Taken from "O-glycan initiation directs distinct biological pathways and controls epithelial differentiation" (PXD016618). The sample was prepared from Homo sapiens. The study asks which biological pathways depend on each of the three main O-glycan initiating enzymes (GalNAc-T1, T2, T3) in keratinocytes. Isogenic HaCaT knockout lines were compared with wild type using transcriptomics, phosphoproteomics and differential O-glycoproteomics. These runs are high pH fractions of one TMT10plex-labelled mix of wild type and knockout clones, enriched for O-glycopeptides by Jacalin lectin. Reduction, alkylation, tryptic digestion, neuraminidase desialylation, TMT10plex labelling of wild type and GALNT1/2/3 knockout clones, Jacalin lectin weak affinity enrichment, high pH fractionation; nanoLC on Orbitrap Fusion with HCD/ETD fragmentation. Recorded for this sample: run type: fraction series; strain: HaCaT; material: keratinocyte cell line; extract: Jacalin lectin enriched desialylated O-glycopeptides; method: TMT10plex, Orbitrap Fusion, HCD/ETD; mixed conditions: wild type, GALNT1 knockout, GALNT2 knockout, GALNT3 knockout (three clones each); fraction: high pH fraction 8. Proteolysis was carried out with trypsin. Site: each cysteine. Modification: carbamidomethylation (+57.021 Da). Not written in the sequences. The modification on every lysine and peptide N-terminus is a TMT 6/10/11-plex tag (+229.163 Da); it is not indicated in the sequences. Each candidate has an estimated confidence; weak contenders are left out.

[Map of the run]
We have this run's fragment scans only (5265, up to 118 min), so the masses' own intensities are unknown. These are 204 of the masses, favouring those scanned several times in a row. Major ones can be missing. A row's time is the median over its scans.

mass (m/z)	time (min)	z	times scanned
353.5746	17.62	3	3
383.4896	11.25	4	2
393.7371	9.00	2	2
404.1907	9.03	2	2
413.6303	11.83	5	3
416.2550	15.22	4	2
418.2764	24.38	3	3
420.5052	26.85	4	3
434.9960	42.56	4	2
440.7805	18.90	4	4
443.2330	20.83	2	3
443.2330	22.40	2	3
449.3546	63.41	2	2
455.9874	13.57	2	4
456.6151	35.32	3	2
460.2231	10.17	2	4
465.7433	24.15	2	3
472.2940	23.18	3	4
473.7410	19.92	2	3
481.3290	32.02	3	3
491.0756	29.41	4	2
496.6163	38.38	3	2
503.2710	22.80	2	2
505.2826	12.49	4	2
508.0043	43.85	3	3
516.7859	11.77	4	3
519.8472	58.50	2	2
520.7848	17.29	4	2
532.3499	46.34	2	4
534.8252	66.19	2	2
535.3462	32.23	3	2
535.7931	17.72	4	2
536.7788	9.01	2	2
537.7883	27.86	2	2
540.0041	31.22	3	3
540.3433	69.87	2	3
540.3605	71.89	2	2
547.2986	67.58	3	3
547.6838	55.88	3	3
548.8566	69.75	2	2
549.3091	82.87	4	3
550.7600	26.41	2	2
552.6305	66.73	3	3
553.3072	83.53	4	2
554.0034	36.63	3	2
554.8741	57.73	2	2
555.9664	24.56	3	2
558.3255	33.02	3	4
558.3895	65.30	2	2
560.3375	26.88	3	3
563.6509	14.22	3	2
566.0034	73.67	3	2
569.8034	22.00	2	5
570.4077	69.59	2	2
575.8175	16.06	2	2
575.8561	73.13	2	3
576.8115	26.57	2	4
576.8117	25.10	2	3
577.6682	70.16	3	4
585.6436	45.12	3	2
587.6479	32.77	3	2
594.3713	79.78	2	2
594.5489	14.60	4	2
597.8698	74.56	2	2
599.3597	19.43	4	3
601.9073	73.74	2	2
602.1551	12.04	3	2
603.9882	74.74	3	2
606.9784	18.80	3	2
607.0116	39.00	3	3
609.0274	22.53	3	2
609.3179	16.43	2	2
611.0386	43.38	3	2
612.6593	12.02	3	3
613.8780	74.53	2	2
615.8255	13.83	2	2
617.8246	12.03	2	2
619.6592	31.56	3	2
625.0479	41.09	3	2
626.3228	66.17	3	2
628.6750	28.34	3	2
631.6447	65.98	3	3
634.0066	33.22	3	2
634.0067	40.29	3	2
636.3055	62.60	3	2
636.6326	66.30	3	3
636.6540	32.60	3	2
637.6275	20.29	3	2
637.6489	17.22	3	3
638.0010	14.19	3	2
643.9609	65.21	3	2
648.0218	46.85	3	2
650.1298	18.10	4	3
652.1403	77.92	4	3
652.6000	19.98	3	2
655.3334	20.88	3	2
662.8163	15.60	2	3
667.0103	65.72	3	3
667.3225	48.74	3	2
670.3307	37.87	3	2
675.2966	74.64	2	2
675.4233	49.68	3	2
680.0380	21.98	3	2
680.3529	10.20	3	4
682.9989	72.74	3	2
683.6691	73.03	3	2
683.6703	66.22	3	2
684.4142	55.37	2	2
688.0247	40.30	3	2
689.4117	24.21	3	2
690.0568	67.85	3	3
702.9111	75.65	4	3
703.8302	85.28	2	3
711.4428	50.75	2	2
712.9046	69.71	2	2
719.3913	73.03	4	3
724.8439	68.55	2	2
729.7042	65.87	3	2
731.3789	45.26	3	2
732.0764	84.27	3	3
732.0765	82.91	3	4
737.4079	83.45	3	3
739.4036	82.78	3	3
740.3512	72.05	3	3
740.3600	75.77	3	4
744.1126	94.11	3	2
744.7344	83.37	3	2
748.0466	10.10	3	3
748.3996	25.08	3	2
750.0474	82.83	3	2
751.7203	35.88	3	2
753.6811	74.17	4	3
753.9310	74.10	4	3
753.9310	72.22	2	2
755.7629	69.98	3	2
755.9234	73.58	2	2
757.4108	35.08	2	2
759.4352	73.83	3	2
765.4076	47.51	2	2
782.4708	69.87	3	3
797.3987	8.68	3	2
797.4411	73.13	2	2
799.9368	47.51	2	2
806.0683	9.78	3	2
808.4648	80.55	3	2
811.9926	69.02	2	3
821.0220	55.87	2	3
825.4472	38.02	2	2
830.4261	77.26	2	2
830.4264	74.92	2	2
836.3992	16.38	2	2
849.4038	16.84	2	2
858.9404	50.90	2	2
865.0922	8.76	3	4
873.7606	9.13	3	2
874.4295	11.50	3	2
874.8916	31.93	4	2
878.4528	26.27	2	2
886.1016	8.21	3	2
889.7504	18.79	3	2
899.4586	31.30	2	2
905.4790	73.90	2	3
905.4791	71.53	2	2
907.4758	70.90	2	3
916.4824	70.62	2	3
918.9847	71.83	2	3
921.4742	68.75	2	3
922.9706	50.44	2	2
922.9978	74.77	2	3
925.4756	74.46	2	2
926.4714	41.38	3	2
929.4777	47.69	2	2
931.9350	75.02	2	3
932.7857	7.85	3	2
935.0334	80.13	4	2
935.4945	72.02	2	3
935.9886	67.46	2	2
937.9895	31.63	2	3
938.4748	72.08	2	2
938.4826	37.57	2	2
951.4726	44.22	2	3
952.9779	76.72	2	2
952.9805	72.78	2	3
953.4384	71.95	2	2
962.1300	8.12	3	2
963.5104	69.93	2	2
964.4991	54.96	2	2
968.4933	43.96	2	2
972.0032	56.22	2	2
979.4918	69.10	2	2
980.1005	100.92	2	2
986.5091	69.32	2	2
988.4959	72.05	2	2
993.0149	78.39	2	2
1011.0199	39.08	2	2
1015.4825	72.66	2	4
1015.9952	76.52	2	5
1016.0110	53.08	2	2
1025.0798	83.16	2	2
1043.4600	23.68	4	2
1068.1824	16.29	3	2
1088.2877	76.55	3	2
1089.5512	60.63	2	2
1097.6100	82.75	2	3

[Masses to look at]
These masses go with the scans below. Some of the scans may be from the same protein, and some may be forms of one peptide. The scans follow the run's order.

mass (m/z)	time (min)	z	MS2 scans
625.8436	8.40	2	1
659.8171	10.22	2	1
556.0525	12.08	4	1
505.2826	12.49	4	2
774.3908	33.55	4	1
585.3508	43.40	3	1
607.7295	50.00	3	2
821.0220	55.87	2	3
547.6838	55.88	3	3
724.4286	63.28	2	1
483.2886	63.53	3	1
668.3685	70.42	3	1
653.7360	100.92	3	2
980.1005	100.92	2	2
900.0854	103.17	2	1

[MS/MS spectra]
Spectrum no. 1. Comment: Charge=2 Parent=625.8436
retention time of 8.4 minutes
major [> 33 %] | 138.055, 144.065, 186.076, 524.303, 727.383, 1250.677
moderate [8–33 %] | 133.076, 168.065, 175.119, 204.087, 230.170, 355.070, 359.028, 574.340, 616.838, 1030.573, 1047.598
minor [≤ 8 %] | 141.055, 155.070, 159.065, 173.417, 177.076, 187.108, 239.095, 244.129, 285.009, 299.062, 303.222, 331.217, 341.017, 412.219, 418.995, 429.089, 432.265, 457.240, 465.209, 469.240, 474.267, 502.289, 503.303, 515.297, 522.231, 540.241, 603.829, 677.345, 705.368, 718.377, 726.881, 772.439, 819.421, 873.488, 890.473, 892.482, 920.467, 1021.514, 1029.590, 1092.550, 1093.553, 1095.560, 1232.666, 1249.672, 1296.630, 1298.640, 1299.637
Proposed peptides:
* TTAAPTTR plus O-linked sugar of composition HexNAc1 (+203.079 Da), site not determined (probable)
Protein: Agrin (AGRN, O00468)
What each peak is:
ox HexNAc fragment	138.055
ox HexNAc fragment	144.065
ox HexNAc-2H2O	168.065
y1	175.119
ox HexNAc-H2O	186.076
ox HexNAc	204.087
cleaved tag	230.170
internal-TAA	244.129
a1	303.222
b1	331.217
b2	432.265
y4-NH3	457.240
y4	474.267
b3	503.303
Y0^2	524.303
b4	574.340
b6	772.439
b7	873.488
Y0	1047.598
Y1	1250.677

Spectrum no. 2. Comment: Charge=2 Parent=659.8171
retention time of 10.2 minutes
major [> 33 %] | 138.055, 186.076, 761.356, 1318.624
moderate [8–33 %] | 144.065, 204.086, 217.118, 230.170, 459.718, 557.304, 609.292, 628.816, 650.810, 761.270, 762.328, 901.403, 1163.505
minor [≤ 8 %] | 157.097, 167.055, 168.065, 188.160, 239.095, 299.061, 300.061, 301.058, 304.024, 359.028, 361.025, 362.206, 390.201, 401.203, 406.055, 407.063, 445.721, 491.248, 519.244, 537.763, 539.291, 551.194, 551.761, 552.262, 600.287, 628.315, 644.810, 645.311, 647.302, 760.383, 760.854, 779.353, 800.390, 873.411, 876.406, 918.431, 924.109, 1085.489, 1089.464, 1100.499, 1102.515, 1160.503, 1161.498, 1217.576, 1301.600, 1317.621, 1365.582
Proposed peptides:
* CEQDRPSPT (secure)
Protein: Lysosome-associated membrane glycoprotein 1 (LAMP1, P11279)
What each peak is:
y2	217.118
cleaved tag	230.170
a1	362.206
b1	390.201
y4	401.203
b5^2	459.718
a2	491.248
b2	519.244
y5-H2O	539.291
b7^2	551.761
b7^2 iso1	552.262
y5	557.304
b8^2	600.287
b3	647.302
precursor-H2O^2	650.810
b4	762.328
y7	800.390
b5-NH3	901.403
b5	918.431
b7-NH3	1085.489
b7	1102.515
precursor	1318.624

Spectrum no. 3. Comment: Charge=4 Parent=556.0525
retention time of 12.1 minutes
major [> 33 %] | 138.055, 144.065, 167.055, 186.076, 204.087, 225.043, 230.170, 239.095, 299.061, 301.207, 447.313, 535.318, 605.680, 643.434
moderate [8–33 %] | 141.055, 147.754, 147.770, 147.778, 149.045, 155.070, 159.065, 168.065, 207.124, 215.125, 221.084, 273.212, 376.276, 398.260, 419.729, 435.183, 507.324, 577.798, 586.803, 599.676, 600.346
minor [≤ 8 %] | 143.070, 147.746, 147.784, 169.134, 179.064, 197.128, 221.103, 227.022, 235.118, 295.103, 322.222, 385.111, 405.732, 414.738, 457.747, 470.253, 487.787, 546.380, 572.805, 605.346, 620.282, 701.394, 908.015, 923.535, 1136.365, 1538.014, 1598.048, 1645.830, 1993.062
Proposed peptides:
* APHPSHTSQPVAK, carrying O-linked sugar of composition HexNAc2 (+406.159 Da) at an undetermined site (probable)
Protein: Agrin (AGRN, O00468)
What each peak is:
ox HexNAc fragment	138.055
ox HexNAc fragment	144.065
ox HexNAc-2H2O	168.065
internal-PV-CO	169.134
ox HexNAc-H2O	186.076
internal-PV	197.128
ox HexNAc	204.087
internal-PH-CO	207.124
cleaved tag	230.170
internal-PH	235.118
a1	273.212
b1	301.207
y4^2	322.222
y1	376.276
b2	398.260
b6-H2O^2	419.729
y2	447.313
b7-H2O^2	470.253
a3	507.324
b3	535.318
y3	546.380
b9-H2O^2	577.798
b9^2	586.803
Y0^3	605.680
y4	643.434
b5-H2O	701.394
Y0^2	908.015

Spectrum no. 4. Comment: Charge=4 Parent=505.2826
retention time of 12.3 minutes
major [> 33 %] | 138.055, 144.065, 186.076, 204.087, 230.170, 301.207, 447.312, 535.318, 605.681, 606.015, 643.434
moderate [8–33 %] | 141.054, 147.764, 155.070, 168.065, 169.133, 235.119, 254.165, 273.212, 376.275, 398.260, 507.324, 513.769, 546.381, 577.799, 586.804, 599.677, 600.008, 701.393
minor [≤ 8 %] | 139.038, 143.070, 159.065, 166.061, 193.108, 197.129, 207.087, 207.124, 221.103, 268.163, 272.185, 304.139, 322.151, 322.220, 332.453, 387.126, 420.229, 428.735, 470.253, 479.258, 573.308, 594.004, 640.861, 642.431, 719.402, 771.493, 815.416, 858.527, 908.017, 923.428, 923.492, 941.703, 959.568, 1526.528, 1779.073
Proposed peptides:
* APHPSHTSQPVAK, carrying O-linked sugar of composition HexNAc1 (+203.079 Da) at an undetermined site (probable)
Protein: Agrin (AGRN, O00468)
What each peak is:
ox HexNAc fragment	138.055
ox HexNAc fragment	144.065
ox HexNAc-2H2O	168.065
internal-PV-CO	169.133
ox HexNAc-H2O	186.076
internal-PV	197.129
ox HexNAc	204.087
internal-PH-CO	207.124
cleaved tag	230.170
internal-PH	235.119
b3^2	268.163
a1	273.212
b1	301.207
internal-HPS-H2O	304.139
internal-HPS	322.151
y4^2	322.220
y1	376.275
b2	398.260
b6^2	428.735
y2	447.312
b7-H2O^2	470.253
b7^2	479.258
a3	507.324
b8-H2O^2	513.769
b3	535.318
y3	546.381
b9-H2O^2	577.799
b9^2	586.804
Y0^3	605.681
Y0^3 iso1	606.015
y10^2	640.861
y4	643.434
b5-H2O	701.393
b5	719.402
y5	771.493
y6	858.527
Y0^2	908.017
y7	959.568

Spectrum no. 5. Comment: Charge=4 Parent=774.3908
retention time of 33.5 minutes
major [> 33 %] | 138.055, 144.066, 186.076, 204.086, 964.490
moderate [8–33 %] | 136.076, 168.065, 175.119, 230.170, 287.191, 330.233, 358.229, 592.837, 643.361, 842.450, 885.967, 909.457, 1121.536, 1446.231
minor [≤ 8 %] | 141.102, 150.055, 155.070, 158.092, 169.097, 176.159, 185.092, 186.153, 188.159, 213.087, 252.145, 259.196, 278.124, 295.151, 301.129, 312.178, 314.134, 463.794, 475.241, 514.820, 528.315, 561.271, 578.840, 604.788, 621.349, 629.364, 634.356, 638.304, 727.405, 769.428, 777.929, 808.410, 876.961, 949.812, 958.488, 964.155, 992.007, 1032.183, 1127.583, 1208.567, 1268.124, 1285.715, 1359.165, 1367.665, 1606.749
Proposed peptides:
* GAPNKEETPATESPDTGLYYHR and O-linked sugar of composition HexNAc1 (+203.079 Da), position not fixed by the fragments (probable)
Protein: Nucleobindin-1 (NUCB1, Q02818)
What each peak is:
immonium Y	136.076
ox HexNAc fragment	138.055
internal-AP-CO	141.102
ox HexNAc fragment	144.066
y1-NH3	158.092
ox HexNAc-2H2O	168.065
internal-AP	169.097
y1	175.119
internal-SP	185.092
ox HexNAc-H2O	186.076
ox HexNAc	204.086
internal-PD	213.087
cleaved tag	230.170
a1	259.196
b1	287.191
y2-NH3	295.151
internal-YH	301.129
y2	312.178
internal-ESP	314.134
a2	330.233
b2	358.229
b5^2	463.794
y3	475.241
b6^2	528.315
y9^2	561.271
b7^2	592.837
y10^2	604.788
b8-H2O^2	634.356
y4	638.304
b8^2	643.361
b10^2	727.405
b11^2	777.929
y6	808.410
b12^2	842.450
b13-H2O^2	876.961
b13^2	885.967
y7	909.457
Y0^3	964.490
b15^2	992.007
Y1^3	1032.183
y9	1121.536
b18^2	1127.583
y10	1208.567
b8	1285.715
b21^2	1359.165
Y0^2	1446.231
y14	1606.749

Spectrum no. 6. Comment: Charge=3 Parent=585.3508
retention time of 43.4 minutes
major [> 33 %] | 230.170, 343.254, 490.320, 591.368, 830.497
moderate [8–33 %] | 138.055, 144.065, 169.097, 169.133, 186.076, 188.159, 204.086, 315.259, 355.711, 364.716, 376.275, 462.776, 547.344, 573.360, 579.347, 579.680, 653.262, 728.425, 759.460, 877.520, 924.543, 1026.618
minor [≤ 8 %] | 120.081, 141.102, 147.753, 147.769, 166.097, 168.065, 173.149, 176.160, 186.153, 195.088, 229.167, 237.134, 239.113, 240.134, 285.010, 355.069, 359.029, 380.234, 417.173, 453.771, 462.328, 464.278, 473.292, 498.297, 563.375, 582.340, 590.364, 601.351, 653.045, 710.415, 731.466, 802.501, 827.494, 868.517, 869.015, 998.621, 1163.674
Proposed peptides:
* IFTPAAPVHTNK (secure)
Protein: Putative divalent cation/proton antiporter TMEM165 (TMEM165, Q9HC07)
What each peak is:
immonium F	120.081
internal-PA-CO	141.102
internal-PA	169.097
cleaved tag	230.170
internal-VH	237.134
internal-HT	239.113
internal-PAA	240.134
a1	315.259
b1	343.254
y4-H2O^2	355.711
y4^2	364.716
y1	376.275
y6-H2O^2	453.771
a2	462.328
y6^2	462.776
y2-NH3	473.292
b2	490.320
y7^2	498.297
a3	563.375
b3-H2O	573.360
precursor-H2O^3	579.347
precursor-H2O^3 iso1	579.680
b9^2	582.340
b3	591.368
y4-H2O	710.415
y4	728.425
a5	731.466
b5	759.460
a6	802.501
y5	827.494
b6	830.497
precursor^2	877.520
y6	924.543
a8	998.621
b8	1026.618
b9	1163.674

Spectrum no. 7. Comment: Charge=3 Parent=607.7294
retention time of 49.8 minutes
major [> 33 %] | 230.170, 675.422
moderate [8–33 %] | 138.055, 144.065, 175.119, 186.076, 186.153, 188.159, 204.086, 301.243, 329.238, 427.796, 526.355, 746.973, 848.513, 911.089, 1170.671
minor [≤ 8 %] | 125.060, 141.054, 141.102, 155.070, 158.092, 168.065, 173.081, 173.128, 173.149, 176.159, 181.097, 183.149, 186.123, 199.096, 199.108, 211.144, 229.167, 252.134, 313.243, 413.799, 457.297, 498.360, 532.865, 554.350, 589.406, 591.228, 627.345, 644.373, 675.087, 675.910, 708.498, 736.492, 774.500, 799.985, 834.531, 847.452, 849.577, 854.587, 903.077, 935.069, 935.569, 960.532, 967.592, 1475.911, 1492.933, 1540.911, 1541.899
Proposed peptides:
* VPAKPILPTATVR (secure)
Protein: Matrix-remodeling-associated protein 5 (MXRA5, Q9NR99)
What each peak is:
y1-NH3	158.092
y1	175.119
cleaved tag	230.170
a1	301.243
b1	329.238
b4^2	427.796
internal-PAK	526.355
b6^2	532.865
b7^2	589.406
y6-NH3	627.345
y6	644.373
internal-PAKPI	736.492
y12^2	746.973
b11^2	774.500
internal-PAKPIL	849.577
b4	854.587
precursor^2	911.089
y9	967.592
y12-NH3	1475.911
y12	1492.933

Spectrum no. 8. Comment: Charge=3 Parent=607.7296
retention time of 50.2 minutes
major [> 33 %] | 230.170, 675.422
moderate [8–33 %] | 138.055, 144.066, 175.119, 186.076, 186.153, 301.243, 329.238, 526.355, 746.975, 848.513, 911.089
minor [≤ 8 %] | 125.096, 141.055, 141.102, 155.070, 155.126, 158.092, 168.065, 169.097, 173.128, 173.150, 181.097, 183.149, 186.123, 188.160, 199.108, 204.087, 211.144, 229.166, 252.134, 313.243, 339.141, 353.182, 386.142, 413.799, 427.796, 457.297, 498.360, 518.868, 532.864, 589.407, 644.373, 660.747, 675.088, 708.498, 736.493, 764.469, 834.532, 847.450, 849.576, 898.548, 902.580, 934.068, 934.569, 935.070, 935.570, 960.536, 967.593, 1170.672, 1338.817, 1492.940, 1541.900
The same precursor as scan 7 and at about the same time. Recurring here: scan 7's b4^2, b6^2, b7^2, y1, y6, y9, y12 and y12^2.
Proposed peptides:
* VPAKPILPTATVR (probable)
Protein: Matrix-remodeling-associated protein 5 (MXRA5, Q9NR99)
What each peak is:
y1-NH3	158.092
y1	175.119
cleaved tag	230.170
a1	301.243
b1	329.238
b4^2	427.796
b6^2	532.864
b7^2	589.407
y6	644.373
y12^2	746.975
precursor^2	911.089
y9	967.593
y12	1492.940

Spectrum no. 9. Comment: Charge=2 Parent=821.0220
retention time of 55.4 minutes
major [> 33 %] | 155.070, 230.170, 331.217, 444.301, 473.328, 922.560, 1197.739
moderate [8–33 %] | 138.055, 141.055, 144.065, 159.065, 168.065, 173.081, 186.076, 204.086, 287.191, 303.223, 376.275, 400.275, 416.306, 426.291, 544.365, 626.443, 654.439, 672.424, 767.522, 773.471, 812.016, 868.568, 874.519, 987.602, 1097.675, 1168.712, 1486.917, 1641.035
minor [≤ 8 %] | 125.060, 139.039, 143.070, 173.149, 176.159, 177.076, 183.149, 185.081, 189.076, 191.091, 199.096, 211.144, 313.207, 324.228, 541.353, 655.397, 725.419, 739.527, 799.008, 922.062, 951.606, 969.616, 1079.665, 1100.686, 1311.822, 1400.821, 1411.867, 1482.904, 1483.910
Proposed peptides:
* TLPILTTQAPK (secure)
Protein: Collagen alpha-1(XII) chain (COL12A1, Q99715)
What each peak is:
internal-LP-CO	183.149
internal-LP	211.144
cleaved tag	230.170
a1	303.223
internal-LPI	324.228
b1	331.217
y1	376.275
a2	416.306
b2-H2O	426.291
b2	444.301
y2	473.328
b3	541.353
y3	544.365
a4	626.443
b4	654.439
y4-NH3	655.397
y4	672.424
a5	739.527
b5	767.522
y5	773.471
precursor-H2O^2	812.016
b6	868.568
y6	874.519
b7-H2O	951.606
b7	969.616
y7	987.602
b8-H2O	1079.665
b8	1097.675
y8	1100.686
b9	1168.712
y9	1197.739
precursor	1641.035

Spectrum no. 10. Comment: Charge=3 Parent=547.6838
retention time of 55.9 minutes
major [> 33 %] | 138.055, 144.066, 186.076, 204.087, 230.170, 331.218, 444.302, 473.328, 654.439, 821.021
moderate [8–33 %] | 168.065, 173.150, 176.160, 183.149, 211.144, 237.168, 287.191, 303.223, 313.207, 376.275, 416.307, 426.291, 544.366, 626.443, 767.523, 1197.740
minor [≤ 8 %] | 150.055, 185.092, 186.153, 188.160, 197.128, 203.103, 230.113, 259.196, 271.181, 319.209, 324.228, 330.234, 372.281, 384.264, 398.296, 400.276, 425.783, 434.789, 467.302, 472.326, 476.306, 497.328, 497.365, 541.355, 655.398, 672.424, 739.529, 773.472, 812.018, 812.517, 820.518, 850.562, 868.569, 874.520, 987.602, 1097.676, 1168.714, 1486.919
Same neutral mass as scan 9, at another charge and at about the same time. Recurring here: that scan's y1, y2, y3, y4, y5, y6, y7 and y9.
Proposed peptides:
* TLPILTTQAPK (secure)
Protein: Collagen alpha-1(XII) chain (COL12A1, Q99715)
What each peak is:
internal-LP-CO	183.149
internal-TT-H2O	185.092
internal-TT	203.103
internal-LP	211.144
internal-TQ	230.113
cleaved tag	230.170
y2^2	237.168
a1	303.223
internal-LPI	324.228
b1	331.218
y1	376.275
a2	416.307
b2-H2O	426.291
b2	444.302
y2	473.328
b3	541.355
y3	544.366
a4	626.443
b4	654.439
y4-NH3	655.398
y4	672.424
a5	739.529
b5	767.523
y5	773.472
precursor^2	821.021
b6-H2O	850.562
b6	868.569
y6	874.520
y7	987.602
b8	1097.676
b9	1168.714
y9	1197.740

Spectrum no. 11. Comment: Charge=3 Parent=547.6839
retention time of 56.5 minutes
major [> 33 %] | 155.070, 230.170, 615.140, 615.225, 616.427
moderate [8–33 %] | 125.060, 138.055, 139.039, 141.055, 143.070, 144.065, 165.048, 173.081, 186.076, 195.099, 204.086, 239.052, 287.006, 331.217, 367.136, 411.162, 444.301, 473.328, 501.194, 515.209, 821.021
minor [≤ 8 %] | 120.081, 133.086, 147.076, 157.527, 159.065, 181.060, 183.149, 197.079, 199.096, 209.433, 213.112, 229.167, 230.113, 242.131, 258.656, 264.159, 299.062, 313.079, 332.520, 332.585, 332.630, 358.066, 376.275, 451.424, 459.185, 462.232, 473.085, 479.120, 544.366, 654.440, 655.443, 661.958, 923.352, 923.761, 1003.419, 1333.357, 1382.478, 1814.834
Same precursor as scan 10. The peaks in common include that scan's b1, b2, b4, y1, y2 and y3.
Proposed peptides:
* TLPILTTQAPK (probable)
Protein: Collagen alpha-1(XII) chain (COL12A1, Q99715)
What each peak is:
cleaved tag	230.170
b1	331.217
y1	376.275
b2	444.301
y2	473.328
y3	544.366
b4	654.440
precursor^2	821.021

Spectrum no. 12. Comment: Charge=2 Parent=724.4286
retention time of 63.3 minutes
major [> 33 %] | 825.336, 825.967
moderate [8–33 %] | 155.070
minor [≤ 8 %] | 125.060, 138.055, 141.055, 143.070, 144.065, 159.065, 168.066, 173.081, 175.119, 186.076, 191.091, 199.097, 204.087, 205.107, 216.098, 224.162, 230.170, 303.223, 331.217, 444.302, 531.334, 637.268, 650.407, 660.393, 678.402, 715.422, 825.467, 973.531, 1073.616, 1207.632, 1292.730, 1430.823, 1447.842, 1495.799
Proposed peptides:
* TLSFPQLGVTR (probable)
Protein: Matrix-remodeling-associated protein 5 (MXRA5, Q9NR99)
What each peak is:
y1	175.119
cleaved tag	230.170
a1	303.223
b1	331.217
b2	444.302
b3	531.334
a4	650.407
b4-H2O	660.393
b4	678.402
precursor-H2O^2	715.422
b8	1073.616
precursor	1447.842

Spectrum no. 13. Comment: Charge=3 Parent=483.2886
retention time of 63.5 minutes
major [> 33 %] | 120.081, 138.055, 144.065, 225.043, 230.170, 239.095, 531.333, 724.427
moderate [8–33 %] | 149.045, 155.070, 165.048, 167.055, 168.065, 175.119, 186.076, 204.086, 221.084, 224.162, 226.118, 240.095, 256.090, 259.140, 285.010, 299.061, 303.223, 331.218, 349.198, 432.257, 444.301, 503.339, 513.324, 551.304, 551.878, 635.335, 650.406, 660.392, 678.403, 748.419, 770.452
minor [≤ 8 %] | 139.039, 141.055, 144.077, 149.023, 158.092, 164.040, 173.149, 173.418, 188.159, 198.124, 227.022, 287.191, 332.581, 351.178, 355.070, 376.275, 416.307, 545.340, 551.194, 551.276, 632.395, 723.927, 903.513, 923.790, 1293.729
The same neutral mass as scan 12, in a different charge state and at about the same time. Recurring here: scan 12's b1, b2, b3, b4 and y1.
Proposed peptides:
* TLSFPQLGVTR (secure)
Protein: Matrix-remodeling-associated protein 5 (MXRA5, Q9NR99)
What each peak is:
immonium F	120.081
y1-NH3	158.092
y1	175.119
cleaved tag	230.170
y2-NH3	259.140
a1	303.223
b1	331.218
a2	416.307
y4	432.257
b2	444.301
a3	503.339
b3-H2O	513.324
b3	531.333
y5	545.340
a4	650.406
b4-H2O	660.392
b4	678.403
precursor^2	724.427
y7	770.452
b6	903.513

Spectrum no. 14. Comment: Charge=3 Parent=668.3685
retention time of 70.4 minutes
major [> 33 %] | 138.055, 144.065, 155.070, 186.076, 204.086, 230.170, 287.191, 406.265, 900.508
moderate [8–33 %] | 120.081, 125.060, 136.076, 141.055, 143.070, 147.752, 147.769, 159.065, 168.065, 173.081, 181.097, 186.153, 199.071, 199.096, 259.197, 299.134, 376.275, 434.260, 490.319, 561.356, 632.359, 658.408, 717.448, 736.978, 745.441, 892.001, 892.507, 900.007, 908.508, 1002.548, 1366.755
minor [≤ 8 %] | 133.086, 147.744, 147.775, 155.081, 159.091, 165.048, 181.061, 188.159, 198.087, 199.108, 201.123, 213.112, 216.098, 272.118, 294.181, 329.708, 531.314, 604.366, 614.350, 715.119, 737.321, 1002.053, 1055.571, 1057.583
Proposed peptides:
* GFPTIYFSPANK + O-linked sugar of composition HexNAc1 (+203.079 Da) (site open) (probable)
Protein: Protein disulfide-isomerase A3 (PDIA3, P30101)
What each peak is:
immonium F	120.081
immonium Y	136.076
ox HexNAc fragment	138.055
ox HexNAc fragment	144.065
ox HexNAc-2H2O	168.065
internal-PT-H2O	181.097
ox HexNAc-H2O	186.076
internal-PT	199.108
ox HexNAc	204.086
cleaved tag	230.170
a1	259.197
b1	287.191
y4^2	329.708
y1	376.275
a2	406.265
b2	434.260
y2	490.319
b3	531.314
y3	561.356
a4	604.366
b4-H2O	614.350
b4	632.359
y4	658.408
a5	717.448
b5	745.441
y6	892.507
Y0^2	900.508
b6	908.508
Y1^2	1002.053
Y1^2 iso1	1002.548
b7	1055.571
y10	1366.755

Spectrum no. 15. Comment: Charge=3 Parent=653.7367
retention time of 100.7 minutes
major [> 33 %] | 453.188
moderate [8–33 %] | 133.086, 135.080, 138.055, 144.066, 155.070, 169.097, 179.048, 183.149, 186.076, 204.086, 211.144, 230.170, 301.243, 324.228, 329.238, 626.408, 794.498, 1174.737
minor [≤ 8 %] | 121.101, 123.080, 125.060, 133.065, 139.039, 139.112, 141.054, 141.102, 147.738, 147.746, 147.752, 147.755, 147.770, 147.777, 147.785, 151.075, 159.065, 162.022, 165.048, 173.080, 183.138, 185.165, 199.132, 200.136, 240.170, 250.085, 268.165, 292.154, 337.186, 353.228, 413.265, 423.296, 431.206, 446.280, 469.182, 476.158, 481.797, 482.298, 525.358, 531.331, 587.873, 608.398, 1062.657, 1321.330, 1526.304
Proposed peptides:
* VPVTPAPAVIPILVIAC (probable)
Protein: Alpha-1,3-mannosyl-glycoprotein 2-beta-N-acetylglucosaminyltransferase (MGAT1, P26572)
What each peak is:
y1	179.048
cleaved tag	230.170
y2	250.085
a1	301.243
b1	329.238
b3	525.358
b4-H2O	608.398
b4	626.408
b6	794.498
b10	1174.737

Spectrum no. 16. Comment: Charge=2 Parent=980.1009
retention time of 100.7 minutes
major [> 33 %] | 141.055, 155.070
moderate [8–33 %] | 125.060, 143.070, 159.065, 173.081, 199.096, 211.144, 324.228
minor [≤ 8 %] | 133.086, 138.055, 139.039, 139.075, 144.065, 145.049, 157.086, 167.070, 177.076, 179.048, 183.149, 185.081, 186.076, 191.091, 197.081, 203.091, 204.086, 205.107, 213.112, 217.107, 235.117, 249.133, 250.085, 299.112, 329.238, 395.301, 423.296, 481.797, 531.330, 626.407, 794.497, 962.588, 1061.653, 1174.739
Same neutral mass as scan 15, in a different charge state and at about the same time. Recurring here: that scan's b1, b4, b6, b10, y1 and y2.
Proposed peptides:
* VPVTPAPAVIPILVIAC (probable)
Protein: Alpha-1,3-mannosyl-glycoprotein 2-beta-N-acetylglucosaminyltransferase (MGAT1, P26572)
What each peak is:
y1	179.048
y2	250.085
b1	329.238
b4	626.407
b6	794.497
b8	962.588
b9	1061.653
b10	1174.739

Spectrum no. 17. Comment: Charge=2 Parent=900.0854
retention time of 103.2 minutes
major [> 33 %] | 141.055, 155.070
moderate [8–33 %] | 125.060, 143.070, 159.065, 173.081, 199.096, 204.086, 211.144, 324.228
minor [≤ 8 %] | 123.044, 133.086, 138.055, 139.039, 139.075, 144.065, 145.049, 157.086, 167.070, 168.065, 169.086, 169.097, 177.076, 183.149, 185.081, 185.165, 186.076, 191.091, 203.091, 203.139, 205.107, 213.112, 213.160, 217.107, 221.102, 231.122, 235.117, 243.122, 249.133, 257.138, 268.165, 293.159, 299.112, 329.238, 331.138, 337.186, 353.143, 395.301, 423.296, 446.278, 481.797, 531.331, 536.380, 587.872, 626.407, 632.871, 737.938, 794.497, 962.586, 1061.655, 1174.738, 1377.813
Relative to scan 16, the neutral mass is about 160.03 Da lighter. Recurring here: that scan's b1, b4, b6, b8, b9 and b10.
Proposed peptides:
* VPVTPAPAVIPILVIA (probable)
Protein: Alpha-1,3-mannosyl-glycoprotein 2-beta-N-acetylglucosaminyltransferase (MGAT1, P26572)
What each peak is:
y2	203.139
b1	329.238
b4	626.407
b6	794.497
b8	962.586
b9	1061.655
b10	1174.738

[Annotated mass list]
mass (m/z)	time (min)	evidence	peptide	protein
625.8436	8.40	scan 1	TTAAPTTR and O-linked sugar of composition HexNAc1 (+203.079 Da), position not fixed by the fragments	AGRN
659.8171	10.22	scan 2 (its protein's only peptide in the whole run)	CEQDRPSPT	LAMP1 (rests on one peptide)
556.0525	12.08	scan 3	APHPSHTSQPVAK + O-linked sugar of composition HexNAc2 (+406.159 Da) (site open)	AGRN
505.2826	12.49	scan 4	APHPSHTSQPVAK with O-linked sugar of composition HexNAc1 (+203.079 Da); the site is not settled	AGRN
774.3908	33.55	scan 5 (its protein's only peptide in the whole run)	GAPNKEETPATESPDTGLYYHR, carrying O-linked sugar of composition HexNAc1 (+203.079 Da) at an undetermined site	NUCB1 (rests on one peptide)
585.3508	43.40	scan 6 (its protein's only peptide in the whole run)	IFTPAAPVHTNK	TMEM165 (rests on one peptide)
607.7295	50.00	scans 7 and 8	VPAKPILPTATVR	MXRA5
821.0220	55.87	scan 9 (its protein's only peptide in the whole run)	TLPILTTQAPK	COL12A1 (rests on one peptide)
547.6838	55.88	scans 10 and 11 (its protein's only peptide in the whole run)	TLPILTTQAPK	COL12A1 (rests on one peptide)
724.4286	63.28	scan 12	TLSFPQLGVTR	MXRA5
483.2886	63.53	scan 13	TLSFPQLGVTR	MXRA5
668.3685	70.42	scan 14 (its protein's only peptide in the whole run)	GFPTIYFSPANK with O-linked sugar of composition HexNAc1 (+203.079 Da); the site is not settled	PDIA3 (rests on one peptide)
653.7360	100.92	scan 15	VPVTPAPAVIPILVIAC	MGAT1
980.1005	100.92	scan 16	VPVTPAPAVIPILVIAC	MGAT1
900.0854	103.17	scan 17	VPVTPAPAVIPILVIA	MGAT1

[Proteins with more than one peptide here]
- Scans 1, 3 and 4: 2 peptides of Agrin (AGRN, O00468). These scans cover residues 1288-1308 of its 2068 residues.
- Scans 7, 8, 12 and 13: 2 peptides of Matrix-remodeling-associated protein 5 (MXRA5, Q9NR99). These scans cover residues 1608-1620 and 1737-1747 of its 2828 residues.
- Scans 15, 16 and 17: 2 peptides of Alpha-1,3-mannosyl-glycoprotein 2-beta-N-acetylglucosaminyltransferase (MGAT1, P26572). These scans cover residues 97-113 of its 445 residues.